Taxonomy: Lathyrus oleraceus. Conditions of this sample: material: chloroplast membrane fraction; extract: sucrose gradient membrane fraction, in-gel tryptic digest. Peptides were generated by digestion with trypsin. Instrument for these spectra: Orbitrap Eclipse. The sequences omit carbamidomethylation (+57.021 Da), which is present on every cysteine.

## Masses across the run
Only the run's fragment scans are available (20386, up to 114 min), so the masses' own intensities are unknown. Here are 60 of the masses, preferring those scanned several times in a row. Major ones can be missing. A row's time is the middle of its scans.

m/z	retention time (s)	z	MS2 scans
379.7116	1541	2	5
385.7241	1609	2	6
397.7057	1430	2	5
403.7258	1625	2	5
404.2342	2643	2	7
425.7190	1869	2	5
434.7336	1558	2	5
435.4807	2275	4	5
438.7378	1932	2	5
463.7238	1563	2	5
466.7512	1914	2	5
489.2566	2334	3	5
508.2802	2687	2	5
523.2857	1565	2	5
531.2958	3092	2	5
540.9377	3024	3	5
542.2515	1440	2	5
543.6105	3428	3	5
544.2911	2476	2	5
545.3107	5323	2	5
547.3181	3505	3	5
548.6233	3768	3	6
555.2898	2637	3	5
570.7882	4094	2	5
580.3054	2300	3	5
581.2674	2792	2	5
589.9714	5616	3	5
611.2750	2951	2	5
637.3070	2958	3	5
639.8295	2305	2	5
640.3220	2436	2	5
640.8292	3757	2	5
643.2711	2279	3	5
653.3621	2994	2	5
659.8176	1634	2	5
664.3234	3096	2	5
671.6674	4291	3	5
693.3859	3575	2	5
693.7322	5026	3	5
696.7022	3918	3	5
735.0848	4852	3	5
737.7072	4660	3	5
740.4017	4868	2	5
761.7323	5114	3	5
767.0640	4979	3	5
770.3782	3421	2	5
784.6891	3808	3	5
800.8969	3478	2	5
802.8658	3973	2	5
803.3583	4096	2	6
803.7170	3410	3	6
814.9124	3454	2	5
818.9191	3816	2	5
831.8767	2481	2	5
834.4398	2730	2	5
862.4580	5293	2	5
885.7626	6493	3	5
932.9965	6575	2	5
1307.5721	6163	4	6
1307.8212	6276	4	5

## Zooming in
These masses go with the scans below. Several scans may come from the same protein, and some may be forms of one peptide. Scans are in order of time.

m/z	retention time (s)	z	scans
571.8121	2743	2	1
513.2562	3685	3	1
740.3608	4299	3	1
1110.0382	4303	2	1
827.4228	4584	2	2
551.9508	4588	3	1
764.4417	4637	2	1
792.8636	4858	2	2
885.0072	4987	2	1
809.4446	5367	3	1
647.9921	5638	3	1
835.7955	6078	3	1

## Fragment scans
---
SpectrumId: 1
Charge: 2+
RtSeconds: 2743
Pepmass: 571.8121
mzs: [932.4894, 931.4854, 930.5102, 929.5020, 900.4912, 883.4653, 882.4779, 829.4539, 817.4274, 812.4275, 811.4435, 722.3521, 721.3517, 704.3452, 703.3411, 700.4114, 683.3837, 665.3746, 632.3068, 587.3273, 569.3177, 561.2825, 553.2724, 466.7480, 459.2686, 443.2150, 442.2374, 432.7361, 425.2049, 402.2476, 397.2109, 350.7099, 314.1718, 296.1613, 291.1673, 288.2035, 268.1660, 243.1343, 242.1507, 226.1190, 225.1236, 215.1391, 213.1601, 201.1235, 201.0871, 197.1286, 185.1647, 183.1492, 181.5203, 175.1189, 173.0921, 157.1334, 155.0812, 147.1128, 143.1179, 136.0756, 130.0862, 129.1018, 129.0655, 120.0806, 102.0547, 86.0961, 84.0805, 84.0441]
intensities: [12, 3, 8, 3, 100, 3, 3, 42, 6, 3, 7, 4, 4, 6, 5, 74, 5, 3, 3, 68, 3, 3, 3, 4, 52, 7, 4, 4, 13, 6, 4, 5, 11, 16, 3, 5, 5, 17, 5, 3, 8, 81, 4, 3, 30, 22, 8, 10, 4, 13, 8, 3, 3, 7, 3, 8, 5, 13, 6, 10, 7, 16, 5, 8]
Top candidate: EIAELQGNLR
Assignment confidence: firm
Next best: none
Explained peaks:
175.1189 y(1)
288.2035 y(2)
402.2476 y(3)
459.2686 y(4)
587.3273 y(5)
700.4114 y(6)
350.7099 y(6)²⁺
829.4539 y(7)
900.4912 y(8)
243.1343 b(2)
314.1718 b(3)
443.2150 b(4)
442.2374 y(4)-NH3
683.3837 y(6)-NH3
811.4435 y(7)-H2O
812.4275 y(7)-NH3
882.4779 y(8)-H2O
883.4653 y(8)-NH3
225.1236 b(2)-H2O
296.1613 b(3)-H2O
425.2049 b(4)-H2O
102.0547 a(1)
215.1391 a(2)
173.0921 int(AE-CO)
201.0871 int(AE)
242.1507 int(LQ)
84.0441 imm(E-H2O)
86.0961 imm(L/I)

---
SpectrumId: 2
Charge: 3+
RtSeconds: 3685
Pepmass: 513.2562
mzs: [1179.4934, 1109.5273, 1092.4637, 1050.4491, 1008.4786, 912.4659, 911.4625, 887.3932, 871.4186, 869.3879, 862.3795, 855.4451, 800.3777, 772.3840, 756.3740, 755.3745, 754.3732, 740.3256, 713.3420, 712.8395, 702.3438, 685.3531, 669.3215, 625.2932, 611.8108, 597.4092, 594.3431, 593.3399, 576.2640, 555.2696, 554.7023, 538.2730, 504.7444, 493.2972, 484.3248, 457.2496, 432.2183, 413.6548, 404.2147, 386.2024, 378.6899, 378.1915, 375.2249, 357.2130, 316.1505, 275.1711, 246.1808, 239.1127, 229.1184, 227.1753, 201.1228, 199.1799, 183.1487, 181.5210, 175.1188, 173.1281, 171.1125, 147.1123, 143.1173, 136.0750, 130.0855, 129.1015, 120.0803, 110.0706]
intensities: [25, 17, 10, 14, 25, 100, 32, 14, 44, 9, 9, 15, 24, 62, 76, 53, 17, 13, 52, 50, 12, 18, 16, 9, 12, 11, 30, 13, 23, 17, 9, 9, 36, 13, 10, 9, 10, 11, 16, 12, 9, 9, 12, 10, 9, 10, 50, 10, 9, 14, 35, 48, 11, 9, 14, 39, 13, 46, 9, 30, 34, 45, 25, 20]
Top candidate: LSDLTHADFYEVK
Assignment confidence: firm
Next best: none
Explained peaks:
147.1123 y(1)
246.1808 y(2)
375.2249 y(3)
685.3531 y(5)
800.3777 y(6)
871.4186 y(7)
1008.4786 y(8)
504.7444 y(8)²⁺
1109.5273 y(9)
555.2696 y(9)²⁺
611.8108 y(10)²⁺
669.3215 y(11)²⁺
712.8395 y(12)²⁺
201.1228 b(2)
316.1505 b(3)
129.1015 y(1)-H2O
130.0855 y(1)-NH3
357.2130 y(3)-H2O
173.1281 a(2)
110.0706 imm(H)
120.0803 imm(F)
136.0750 imm(Y)
713.3420 y(12)²⁺ iso1

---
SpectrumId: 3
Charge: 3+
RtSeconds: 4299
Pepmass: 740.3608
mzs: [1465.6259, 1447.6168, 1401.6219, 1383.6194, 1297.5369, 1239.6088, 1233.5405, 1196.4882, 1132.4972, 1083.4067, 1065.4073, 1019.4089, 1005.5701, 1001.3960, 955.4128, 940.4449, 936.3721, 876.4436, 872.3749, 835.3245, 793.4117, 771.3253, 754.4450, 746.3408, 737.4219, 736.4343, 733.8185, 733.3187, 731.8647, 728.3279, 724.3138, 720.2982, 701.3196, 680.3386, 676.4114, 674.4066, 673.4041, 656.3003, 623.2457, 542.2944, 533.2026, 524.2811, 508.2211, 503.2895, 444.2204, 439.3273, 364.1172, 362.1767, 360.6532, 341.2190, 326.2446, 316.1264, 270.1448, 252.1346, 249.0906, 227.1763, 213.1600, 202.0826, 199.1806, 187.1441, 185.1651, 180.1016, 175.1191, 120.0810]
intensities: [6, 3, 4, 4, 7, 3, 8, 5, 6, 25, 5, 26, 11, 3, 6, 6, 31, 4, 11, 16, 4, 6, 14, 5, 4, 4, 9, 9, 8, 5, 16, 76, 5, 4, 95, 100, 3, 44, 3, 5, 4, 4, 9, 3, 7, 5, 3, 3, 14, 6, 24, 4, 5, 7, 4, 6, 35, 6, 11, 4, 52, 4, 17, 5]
Top candidate: VILINSNPATIM(ox)TDPDM(ox)ADR
Assignment confidence: firm
Next best: none
Explained peaks:
175.1191 y(1)
508.2211 y(4)
623.2457 y(5)
720.2982 y(6)
360.6532 y(6)²⁺
835.3245 y(7)
936.3721 y(8)
1083.4067 y(9)
1196.4882 y(10)
1297.5369 y(11)
1465.6259 y(13)
733.3187 y(13)²⁺
213.1600 b(2)
326.2446 b(3)
439.3273 b(4)
754.4450 b(7)
444.2204 y(4)-CH4SO
656.3003 y(6)-CH4SO
771.3253 y(7)-CH4SO
872.3749 y(8)-CH4SO
1019.4089 y(9)-CH4SO
533.2026 y(9)-H2O²⁺
1132.4972 y(10)-CH4SO
1233.5405 y(11)-CH4SO
1401.6219 y(13)-CH4SO
1447.6168 y(13)-H2O
701.3196 y(13)-CH4SO²⁺
724.3138 y(13)-H2O²⁺
736.4343 b(7)-H2O
737.4219 b(7)-NH3
1005.5701 b(10)-H2O
185.1651 a(2)
199.1806 int(IL-CO)
202.0826 int(NS)
227.1763 int(IL)
249.0906 int(M(ox)T)
252.1346 int(PAT-H2O)
270.1448 int(PAT)
316.1264 int(NSN)
341.2190 int(LIN)
362.1767 int(TIM(ox))
364.1172 int(M(ox)TD)
733.8185 y(13)²⁺ iso1

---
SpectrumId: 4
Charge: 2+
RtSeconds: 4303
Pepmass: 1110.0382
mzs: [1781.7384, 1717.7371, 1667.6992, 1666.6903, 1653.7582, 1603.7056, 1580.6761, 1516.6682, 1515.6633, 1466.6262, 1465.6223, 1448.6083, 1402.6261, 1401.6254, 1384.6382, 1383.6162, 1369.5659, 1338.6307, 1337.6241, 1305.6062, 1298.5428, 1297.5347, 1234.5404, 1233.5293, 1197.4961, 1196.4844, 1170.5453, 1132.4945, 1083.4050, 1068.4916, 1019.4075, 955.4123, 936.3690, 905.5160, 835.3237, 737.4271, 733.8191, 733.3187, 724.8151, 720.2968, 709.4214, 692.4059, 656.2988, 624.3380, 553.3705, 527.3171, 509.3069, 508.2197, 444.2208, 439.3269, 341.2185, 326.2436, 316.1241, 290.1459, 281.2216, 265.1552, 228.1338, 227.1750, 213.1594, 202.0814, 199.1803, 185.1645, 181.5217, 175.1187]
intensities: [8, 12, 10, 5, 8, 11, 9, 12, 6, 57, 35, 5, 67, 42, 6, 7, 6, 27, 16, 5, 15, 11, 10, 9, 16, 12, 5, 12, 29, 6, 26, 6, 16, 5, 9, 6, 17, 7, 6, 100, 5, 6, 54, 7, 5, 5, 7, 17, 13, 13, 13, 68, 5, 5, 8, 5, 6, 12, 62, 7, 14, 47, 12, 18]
Same neutral mass as scan 3, at another charge and at about the same time. The peaks in common include scan 3's y(6), y(7), y(8), y(9), y(10), y(11), y(13) and y(13)²⁺.
Top candidate: VILINSNPATIM(ox)TDPDM(ox)ADR
Assignment confidence: firm
Next best: none
Explained peaks:
175.1187 y(1)
290.1459 y(2)
508.2197 y(4)
720.2968 y(6)
835.3237 y(7)
936.3690 y(8)
1083.4050 y(9)
1196.4844 y(10)
1297.5347 y(11)
1465.6223 y(13)
733.3187 y(13)²⁺
1666.6903 y(15)
213.1594 b(2)
326.2436 b(3)
439.3269 b(4)
553.3705 b(5)
444.2208 y(4)-CH4SO
656.2988 y(6)-CH4SO
1019.4075 y(9)-CH4SO
1132.4945 y(10)-CH4SO
1401.6254 y(13)-CH4SO
1448.6083 y(13)-NH3
1515.6633 y(14)-CH4SO
905.5160 b(9)-NH3
185.1645 a(2)
199.1803 int(IL-CO)
202.0814 int(NS)
227.1750 int(IL)
228.1338 int(IN)
316.1241 int(NSN)
341.2185 int(LIN)
1197.4961 y(10) iso1
1298.5428 y(11) iso1
1402.6261 y(13)-CH4SO iso1
1466.6262 y(13) iso1
1667.6992 y(15) iso1

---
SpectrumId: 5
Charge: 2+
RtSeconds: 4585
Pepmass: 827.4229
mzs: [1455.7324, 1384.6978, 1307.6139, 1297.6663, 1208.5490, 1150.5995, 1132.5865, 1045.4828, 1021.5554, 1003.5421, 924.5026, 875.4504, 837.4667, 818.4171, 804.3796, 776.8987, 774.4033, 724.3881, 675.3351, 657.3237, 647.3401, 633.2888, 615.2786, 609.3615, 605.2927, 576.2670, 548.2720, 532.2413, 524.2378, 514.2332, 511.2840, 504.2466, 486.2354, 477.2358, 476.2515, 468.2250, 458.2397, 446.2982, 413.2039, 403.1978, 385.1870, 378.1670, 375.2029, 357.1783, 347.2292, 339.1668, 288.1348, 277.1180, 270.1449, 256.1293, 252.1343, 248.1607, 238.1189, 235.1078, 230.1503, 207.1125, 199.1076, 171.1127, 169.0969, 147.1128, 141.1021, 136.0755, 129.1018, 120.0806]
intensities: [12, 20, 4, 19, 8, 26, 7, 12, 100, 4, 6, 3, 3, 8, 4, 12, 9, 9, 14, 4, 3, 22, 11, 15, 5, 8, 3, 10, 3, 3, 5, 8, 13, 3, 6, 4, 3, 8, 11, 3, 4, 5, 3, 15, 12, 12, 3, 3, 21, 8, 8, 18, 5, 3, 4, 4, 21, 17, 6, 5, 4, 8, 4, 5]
Top candidate: TPASFEPSIDYVVTK
Assignment confidence: firm
Next best: none
Explained peaks:
147.1128 y(1)
248.1607 y(2)
347.2292 y(3)
446.2982 y(4)
609.3615 y(5)
724.3881 y(6)
837.4667 y(7)
924.5026 y(8)
1021.5554 y(9)
511.2840 y(9)²⁺
1150.5995 y(10)
1297.6663 y(11)
1384.6978 y(12)
1455.7324 y(13)
776.8987 y(14)²⁺
199.1076 b(2)
270.1449 b(3)
357.1783 b(4)
504.2466 b(5)
633.2888 b(6)
1045.4828 b(10)
1208.5490 b(11)
1307.6139 b(12)
129.1018 y(1)-H2O
230.1503 y(2)-H2O
1003.5421 y(9)-H2O
1132.5865 y(10)-H2O
252.1343 b(3)-H2O
339.1668 b(4)-H2O
486.2354 b(5)-H2O
615.2786 b(6)-H2O
171.1127 a(2)
476.2515 a(5)
605.2927 a(6)
818.4171 precursor-H2O²⁺
141.1021 int(PA-CO)
169.0969 int(PA)
207.1125 int(SF-CO)
235.1078 int(SF)
238.1189 int(PAS-H2O)
256.1293 int(PAS)
277.1180 int(FE)
378.1670 int(DYV)
403.1978 int(PASF)
413.2039 int(PSID)
477.2358 int(DYVV)
532.2413 int(PASFE)
576.2670 int(PSIDY)
675.3351 int(PSIDYV)
120.0806 imm(F)
136.0755 imm(Y)

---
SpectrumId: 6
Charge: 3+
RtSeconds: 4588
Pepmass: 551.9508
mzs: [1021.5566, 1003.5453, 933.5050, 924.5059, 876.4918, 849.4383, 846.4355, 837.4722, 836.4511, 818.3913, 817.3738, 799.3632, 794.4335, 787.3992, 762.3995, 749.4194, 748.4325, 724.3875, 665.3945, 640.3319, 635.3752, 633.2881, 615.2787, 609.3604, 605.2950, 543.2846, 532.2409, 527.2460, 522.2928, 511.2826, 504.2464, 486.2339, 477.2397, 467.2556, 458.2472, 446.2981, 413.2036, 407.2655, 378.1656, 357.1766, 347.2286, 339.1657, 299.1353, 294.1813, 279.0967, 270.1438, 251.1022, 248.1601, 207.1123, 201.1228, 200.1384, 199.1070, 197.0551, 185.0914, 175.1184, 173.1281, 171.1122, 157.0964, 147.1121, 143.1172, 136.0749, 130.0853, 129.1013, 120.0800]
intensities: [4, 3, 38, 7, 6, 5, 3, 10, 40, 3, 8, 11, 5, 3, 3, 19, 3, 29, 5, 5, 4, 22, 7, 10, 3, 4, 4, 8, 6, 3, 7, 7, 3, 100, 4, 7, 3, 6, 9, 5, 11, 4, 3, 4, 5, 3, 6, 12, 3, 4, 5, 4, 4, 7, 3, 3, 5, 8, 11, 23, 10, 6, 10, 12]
Same neutral mass as scan 5, at another charge and at about the same time. The peaks in common include that scan's y(3), y(4), y(5), y(6), y(7), y(8), y(9) and y(9)²⁺.
Top candidate: TPASFEPSIDYVVTK
Assignment confidence: firm
Next best: none
Explained peaks:
147.1121 y(1)
248.1601 y(2)
347.2286 y(3)
446.2981 y(4)
609.3604 y(5)
724.3875 y(6)
837.4722 y(7)
924.5059 y(8)
1021.5566 y(9)
511.2826 y(9)²⁺
199.1070 b(2)
270.1438 b(3)
357.1766 b(4)
504.2464 b(5)
633.2881 b(6)
817.3738 b(8)
129.1013 y(1)-H2O
130.0853 y(1)-NH3
1003.5453 y(9)-H2O
640.3319 y(11)-H2O²⁺
339.1657 b(4)-H2O
486.2339 b(5)-H2O
615.2787 b(6)-H2O
799.3632 b(8)-H2O
171.1122 a(2)
605.2950 a(6)
378.1656 int(DYV)
413.2036 int(PSID)
532.2409 int(PASFE)
120.0800 imm(F)
136.0749 imm(Y)
Likely also present: GIPSNIDLFK, 2+, precursor 552.31. Ions: y(2) 294.1813, y(3) 407.2655, y(4) 522.2928, y(5) 635.3752, y(6) 749.4194, y(7) 836.4511, y(8) 933.5050

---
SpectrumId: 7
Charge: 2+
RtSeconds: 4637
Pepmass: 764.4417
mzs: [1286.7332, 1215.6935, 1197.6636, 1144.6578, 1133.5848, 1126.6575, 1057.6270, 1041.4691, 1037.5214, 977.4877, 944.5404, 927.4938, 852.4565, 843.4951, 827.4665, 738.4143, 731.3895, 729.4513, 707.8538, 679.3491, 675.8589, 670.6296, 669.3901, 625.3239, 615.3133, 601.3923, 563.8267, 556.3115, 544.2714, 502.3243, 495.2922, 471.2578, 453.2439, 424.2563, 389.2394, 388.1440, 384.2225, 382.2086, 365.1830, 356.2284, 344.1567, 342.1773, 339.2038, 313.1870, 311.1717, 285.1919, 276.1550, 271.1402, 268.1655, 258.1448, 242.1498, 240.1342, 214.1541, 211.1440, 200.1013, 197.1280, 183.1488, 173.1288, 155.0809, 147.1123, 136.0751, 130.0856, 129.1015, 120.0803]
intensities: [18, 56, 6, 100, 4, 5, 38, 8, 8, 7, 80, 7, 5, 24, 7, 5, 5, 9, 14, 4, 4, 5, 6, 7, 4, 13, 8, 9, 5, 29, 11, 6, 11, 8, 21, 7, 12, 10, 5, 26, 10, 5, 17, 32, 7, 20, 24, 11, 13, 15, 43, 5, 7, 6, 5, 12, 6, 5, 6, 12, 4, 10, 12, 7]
Top candidate: AGLAASLTNQVLIEK
Assignment confidence: firm
Next best: none
Explained peaks:
147.1123 y(1)
276.1550 y(2)
389.2394 y(3)
502.3243 y(4)
601.3923 y(5)
729.4513 y(6)
843.4951 y(7)
944.5404 y(8)
1057.6270 y(9)
1144.6578 y(10)
1215.6935 y(11)
1286.7332 y(12)
242.1498 b(3)
313.1870 b(4)
384.2225 b(5)
471.2578 b(6)
927.4938 b(10)
129.1015 y(1)-H2O
130.0856 y(1)-NH3
258.1448 y(2)-H2O
1126.6575 y(10)-H2O
563.8267 y(10)-H2O²⁺
453.2439 b(6)-H2O
214.1541 a(3)
285.1919 a(4)
356.2284 a(5)
342.1773 int(NQV)
344.1567 int(TNQ)

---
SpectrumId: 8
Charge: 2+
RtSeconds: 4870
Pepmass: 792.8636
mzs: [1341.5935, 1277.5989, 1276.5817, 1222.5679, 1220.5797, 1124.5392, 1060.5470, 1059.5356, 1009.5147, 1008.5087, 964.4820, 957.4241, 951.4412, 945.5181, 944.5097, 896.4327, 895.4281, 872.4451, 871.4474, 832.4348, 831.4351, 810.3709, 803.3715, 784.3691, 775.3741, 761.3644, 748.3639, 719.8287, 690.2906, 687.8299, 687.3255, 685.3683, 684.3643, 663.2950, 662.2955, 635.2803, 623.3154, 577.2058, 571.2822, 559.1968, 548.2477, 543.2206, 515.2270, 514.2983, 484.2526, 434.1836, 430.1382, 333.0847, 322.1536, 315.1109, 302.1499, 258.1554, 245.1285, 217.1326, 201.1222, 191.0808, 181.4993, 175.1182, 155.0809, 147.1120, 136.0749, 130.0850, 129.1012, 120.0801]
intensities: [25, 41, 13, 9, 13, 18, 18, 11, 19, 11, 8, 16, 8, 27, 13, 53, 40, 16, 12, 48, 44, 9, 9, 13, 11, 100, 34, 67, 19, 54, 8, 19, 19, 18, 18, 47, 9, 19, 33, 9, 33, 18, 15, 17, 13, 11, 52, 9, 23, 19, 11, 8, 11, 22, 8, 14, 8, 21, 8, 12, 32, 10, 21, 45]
Top candidate: FPGCDIFLSPEM(ox)R
Assignment confidence: firm
Next best: none
Explained peaks:
175.1182 y(1)
322.1536 y(2)
548.2477 y(4)
635.2803 y(5)
748.3639 y(6)
895.4281 y(7)
1008.5087 y(8)
245.1285 b(2)
302.1499 b(3)
577.2058 b(5)
690.2906 b(6)
258.1554 y(2)-CH4SO
484.2526 y(4)-CH4SO
571.2822 y(5)-CH4SO
684.3643 y(6)-CH4SO
831.4351 y(7)-CH4SO
559.1968 b(5)-H2O
217.1326 a(2)
662.2955 a(6)
315.1109 int(PGC)
333.0847 int(GCD)
430.1382 int(PGCD)
543.2206 int(PGCDI)
120.0801 imm(F)

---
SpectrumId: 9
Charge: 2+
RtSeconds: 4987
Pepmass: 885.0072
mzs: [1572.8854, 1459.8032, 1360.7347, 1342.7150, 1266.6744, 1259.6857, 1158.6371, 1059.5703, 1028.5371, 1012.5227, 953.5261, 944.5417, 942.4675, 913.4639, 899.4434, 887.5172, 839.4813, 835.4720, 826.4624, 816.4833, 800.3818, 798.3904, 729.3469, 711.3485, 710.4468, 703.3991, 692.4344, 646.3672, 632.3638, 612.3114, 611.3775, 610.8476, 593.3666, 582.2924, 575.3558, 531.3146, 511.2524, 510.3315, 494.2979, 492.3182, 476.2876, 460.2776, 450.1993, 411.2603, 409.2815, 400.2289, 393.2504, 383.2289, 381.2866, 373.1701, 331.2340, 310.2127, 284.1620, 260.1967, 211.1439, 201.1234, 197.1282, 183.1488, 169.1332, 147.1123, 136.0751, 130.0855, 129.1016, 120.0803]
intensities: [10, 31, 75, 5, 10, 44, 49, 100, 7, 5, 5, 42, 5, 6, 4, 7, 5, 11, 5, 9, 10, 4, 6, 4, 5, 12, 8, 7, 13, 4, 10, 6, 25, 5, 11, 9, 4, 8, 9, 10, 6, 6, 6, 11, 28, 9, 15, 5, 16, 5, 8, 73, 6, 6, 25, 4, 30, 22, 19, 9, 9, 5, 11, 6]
Top candidate: VPIVTTVN(deam)GALATAEAIK
Assignment confidence: firm
Next best: none
Explained peaks:
147.1123 y(1)
260.1967 y(2)
331.2340 y(3)
460.2776 y(4)
531.3146 y(5)
632.3638 y(6)
703.3991 y(7)
816.4833 y(8)
887.5172 y(9)
944.5417 y(10)
1059.5703 y(11)
1158.6371 y(12)
1259.6857 y(13)
1360.7347 y(14)
1459.8032 y(15)
1572.8854 y(16)
835.4720 y(17)²⁺
197.1282 b(2)
310.2127 b(3)
409.2815 b(4)
510.3315 b(5)
611.3775 b(6)
710.4468 b(7)
953.5261 b(10)
129.1016 y(1)-H2O
130.0855 y(1)-NH3
1342.7150 y(14)-H2O
826.4624 y(17)-H2O²⁺
492.3182 b(5)-H2O
593.3666 b(6)-H2O
692.4344 b(7)-H2O
169.1332 a(2)
381.2866 a(4)
183.1488 int(PI-CO)
201.1234 int(VT)
211.1439 int(PI)
373.1701 int(TVN(deam)G)
411.2603 int(PIVT)

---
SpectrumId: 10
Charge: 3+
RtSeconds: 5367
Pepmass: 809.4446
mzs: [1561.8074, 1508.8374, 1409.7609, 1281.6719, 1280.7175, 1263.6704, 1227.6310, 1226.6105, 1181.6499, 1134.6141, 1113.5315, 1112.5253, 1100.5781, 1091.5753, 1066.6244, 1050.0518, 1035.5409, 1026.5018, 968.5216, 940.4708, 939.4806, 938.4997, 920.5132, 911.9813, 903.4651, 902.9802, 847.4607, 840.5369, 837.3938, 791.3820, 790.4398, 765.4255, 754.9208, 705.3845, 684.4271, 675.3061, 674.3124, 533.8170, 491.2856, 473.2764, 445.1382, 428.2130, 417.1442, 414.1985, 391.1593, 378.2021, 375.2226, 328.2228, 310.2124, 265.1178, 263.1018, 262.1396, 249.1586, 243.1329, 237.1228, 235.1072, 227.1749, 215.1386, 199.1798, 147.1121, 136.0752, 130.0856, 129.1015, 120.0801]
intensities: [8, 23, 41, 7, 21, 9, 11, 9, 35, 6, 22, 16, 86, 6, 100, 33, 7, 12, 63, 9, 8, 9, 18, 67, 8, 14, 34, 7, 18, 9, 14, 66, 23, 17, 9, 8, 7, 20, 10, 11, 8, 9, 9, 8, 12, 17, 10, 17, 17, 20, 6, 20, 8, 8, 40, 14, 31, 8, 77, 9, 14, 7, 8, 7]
Top candidate: LITYLENAVEVDPERPVLIDK
Assignment confidence: firm
Next best: none
Explained peaks:
147.1121 y(1)
262.1396 y(2)
375.2226 y(3)
684.4271 y(6)
840.5369 y(7)
1066.6244 y(9)
533.8170 y(9)²⁺
1181.6499 y(10)
1280.7175 y(11)
1409.7609 y(12)
705.3845 y(12)²⁺
1508.8374 y(13)
754.9208 y(13)²⁺
790.4398 y(14)²⁺
911.9813 y(16)²⁺
968.5216 y(17)²⁺
1050.0518 y(18)²⁺
1100.5781 y(19)²⁺
227.1749 b(2)
328.2228 b(3)
491.2856 b(4)
847.4607 b(7)
129.1015 y(1)-H2O
130.0856 y(1)-NH3
902.9802 y(16)-H2O²⁺
903.4651 y(16)-NH3²⁺
1091.5753 y(19)-H2O²⁺
310.2124 b(3)-H2O
473.2764 b(4)-H2O
199.1798 a(2)
215.1386 int(IT)
237.1228 int(TY-CO)
243.1329 int(LE)
265.1178 int(TY)
378.2021 int(ITY)
414.1985 int(ENAV)
428.2130 int(LENA)
136.0752 imm(Y)

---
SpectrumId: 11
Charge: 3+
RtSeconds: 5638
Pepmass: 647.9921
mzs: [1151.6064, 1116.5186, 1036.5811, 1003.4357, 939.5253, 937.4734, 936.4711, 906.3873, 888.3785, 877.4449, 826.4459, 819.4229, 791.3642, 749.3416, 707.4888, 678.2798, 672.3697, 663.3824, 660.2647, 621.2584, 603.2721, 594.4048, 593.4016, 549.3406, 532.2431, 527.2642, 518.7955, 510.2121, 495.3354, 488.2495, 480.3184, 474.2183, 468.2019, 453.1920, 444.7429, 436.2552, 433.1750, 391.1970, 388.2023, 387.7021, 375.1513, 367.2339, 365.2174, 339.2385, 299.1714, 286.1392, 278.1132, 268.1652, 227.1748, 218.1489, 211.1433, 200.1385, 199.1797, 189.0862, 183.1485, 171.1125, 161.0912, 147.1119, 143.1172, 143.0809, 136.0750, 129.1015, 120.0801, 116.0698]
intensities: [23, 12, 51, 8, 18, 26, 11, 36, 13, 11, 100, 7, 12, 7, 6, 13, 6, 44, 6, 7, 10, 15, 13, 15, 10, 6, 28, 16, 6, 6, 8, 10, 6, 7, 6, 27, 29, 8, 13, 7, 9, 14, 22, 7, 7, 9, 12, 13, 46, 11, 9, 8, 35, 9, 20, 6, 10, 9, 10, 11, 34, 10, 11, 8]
Top candidate: STGEVM(ox)GIDPLYNIAFAK
Assignment confidence: firm
Next best: none
Explained peaks:
147.1119 y(1)
218.1489 y(2)
365.2174 y(3)
436.2552 y(4)
549.3406 y(5)
663.3824 y(6)
826.4459 y(7)
939.5253 y(8)
1036.5811 y(9)
518.7955 y(9)²⁺
1151.6064 y(10)
877.4449 y(16)²⁺
189.0862 b(2)
375.1513 b(4)
474.2183 b(5)
621.2584 b(6)
678.2798 b(7)
791.3642 b(8)
906.3873 b(9)
1003.4357 b(10)
1116.5186 b(11)
129.1015 y(1)-H2O
200.1385 y(2)-H2O
660.2647 b(7)-H2O
888.3785 b(9)-H2O
161.0912 a(2)
143.1172 int(GI-CO)
171.1125 int(GI)
183.1485 int(PL-CO)
211.1433 int(PL)
278.1132 int(YN)
286.1392 int(GEV)
299.1714 int(NIA)
391.1970 int(LYN)
433.1750 int(GEVM(ox))
488.2495 int(PLYN)
672.3697 int(PLYNIA)
120.0801 imm(F)
136.0750 imm(Y)

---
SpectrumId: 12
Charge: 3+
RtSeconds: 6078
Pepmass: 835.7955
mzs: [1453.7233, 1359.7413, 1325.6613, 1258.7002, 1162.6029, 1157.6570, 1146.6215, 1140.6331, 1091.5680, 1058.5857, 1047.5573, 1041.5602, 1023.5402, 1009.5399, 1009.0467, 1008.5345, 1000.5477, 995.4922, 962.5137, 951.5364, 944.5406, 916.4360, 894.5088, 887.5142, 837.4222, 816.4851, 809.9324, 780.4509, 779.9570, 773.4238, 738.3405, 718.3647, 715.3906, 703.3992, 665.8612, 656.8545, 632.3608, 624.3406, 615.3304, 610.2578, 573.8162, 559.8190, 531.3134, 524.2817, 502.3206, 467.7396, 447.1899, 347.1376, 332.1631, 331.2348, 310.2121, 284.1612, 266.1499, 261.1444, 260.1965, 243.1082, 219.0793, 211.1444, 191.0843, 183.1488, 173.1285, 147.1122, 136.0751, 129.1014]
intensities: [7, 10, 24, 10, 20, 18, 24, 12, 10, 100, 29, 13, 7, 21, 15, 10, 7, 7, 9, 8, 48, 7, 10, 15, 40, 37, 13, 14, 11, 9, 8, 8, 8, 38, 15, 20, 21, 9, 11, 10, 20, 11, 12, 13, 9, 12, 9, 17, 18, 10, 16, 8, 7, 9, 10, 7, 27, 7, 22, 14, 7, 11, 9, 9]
Relative to scan 9, the neutral mass is about 736.36 Da heavier. Shared peaks include that scan's y(2), y(3), y(5), y(6), y(7), y(8), y(9) and y(10).
Top candidate: M(ox)ALDYKVPIVTTVNGALATAEAIK
Assignment confidence: firm
Next best: none
Explained peaks:
147.1122 y(1)
260.1965 y(2)
331.2348 y(3)
531.3134 y(5)
632.3608 y(6)
703.3992 y(7)
816.4851 y(8)
887.5142 y(9)
944.5406 y(10)
1058.5857 y(11)
1157.6570 y(12)
1258.7002 y(13)
1359.7413 y(14)
219.0793 b(2)
332.1631 b(3)
447.1899 b(4)
610.2578 b(5)
738.3405 b(6)
837.4222 b(7)
467.7396 b(8)²⁺
1047.5573 b(9)
524.2817 b(9)²⁺
1146.6215 b(10)
573.8162 b(10)²⁺
624.3406 b(11)²⁺
809.9324 b(15)²⁺
1023.5402 b(20)²⁺
129.1014 y(1)-H2O
615.3304 y(6)-NH3
1041.5602 y(11)-NH3
1140.6331 y(12)-NH3
773.4238 b(7)-CH4SO
665.8612 b(12)-H2O²⁺
715.3906 b(13)-H2O²⁺
191.0843 a(2)
183.1488 int(PI-CO)
211.1444 int(PI)
243.1082 int(NGA)
310.2121 int(VPI)
136.0751 imm(Y)

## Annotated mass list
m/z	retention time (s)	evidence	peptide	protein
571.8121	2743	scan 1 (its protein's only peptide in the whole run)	EIAELQGNLR	DExH-box ATP-dependent RNA helicase DExH15 chloroplastic (A0A9D4YCV1) (rests on one peptide)
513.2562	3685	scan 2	LSDLTHADFYEVK	Carbamoyl phosphate synthase arginine-specific large chain, chloroplastic (A0A9D5AP59)
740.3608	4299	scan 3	VILINSNPATIM(ox)TDPDM(ox)ADR	Carbamoyl phosphate synthase arginine-specific large chain, chloroplastic (A0A9D5AP59)
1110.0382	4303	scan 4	VILINSNPATIM(ox)TDPDM(ox)ADR	Carbamoyl phosphate synthase arginine-specific large chain, chloroplastic (A0A9D5AP59)
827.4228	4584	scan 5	TPASFEPSIDYVVTK	Carbamoyl phosphate synthase arginine-specific large chain, chloroplastic (A0A9D5AP59)
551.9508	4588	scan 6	TPASFEPSIDYVVTK	Carbamoyl phosphate synthase arginine-specific large chain, chloroplastic (A0A9D5AP59)
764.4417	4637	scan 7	AGLAASLTNQVLIEK	Carbamoyl phosphate synthase arginine-specific large chain, chloroplastic (A0A9D5AP59)
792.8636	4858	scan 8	FPGCDIFLSPEM(ox)R	Carbamoyl phosphate synthase arginine-specific large chain, chloroplastic (A0A9D5AP59)
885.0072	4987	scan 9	VPIVTTVN(deam)GALATAEAIK	Carbamoyl phosphate synthase arginine-specific large chain, chloroplastic (A0A9D5AP59)
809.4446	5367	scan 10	LITYLENAVEVDPERPVLIDK	Carbamoyl phosphate synthase arginine-specific large chain, chloroplastic (A0A9D5AP59)
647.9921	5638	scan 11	STGEVM(ox)GIDPLYNIAFAK	Carbamoyl phosphate synthase arginine-specific large chain, chloroplastic (A0A9D5AP59)
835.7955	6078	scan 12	M(ox)ALDYKVPIVTTVNGALATAEAIK	Carbamoyl phosphate synthase arginine-specific large chain, chloroplastic (A0A9D5AP59)

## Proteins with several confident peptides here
- Scans 2, 3, 4, 5, 6, 7, 8, 9, 10, 11 and 12: 9 peptides of Carbamoyl phosphate synthase arginine-specific large chain, chloroplastic (KIW84_057661, A0A9D5AP59). These scans cover residues 122-141, 272-286, 421-435, 558-570, 823-843, 991-1021 and 1124-1147 of its 1169 residues.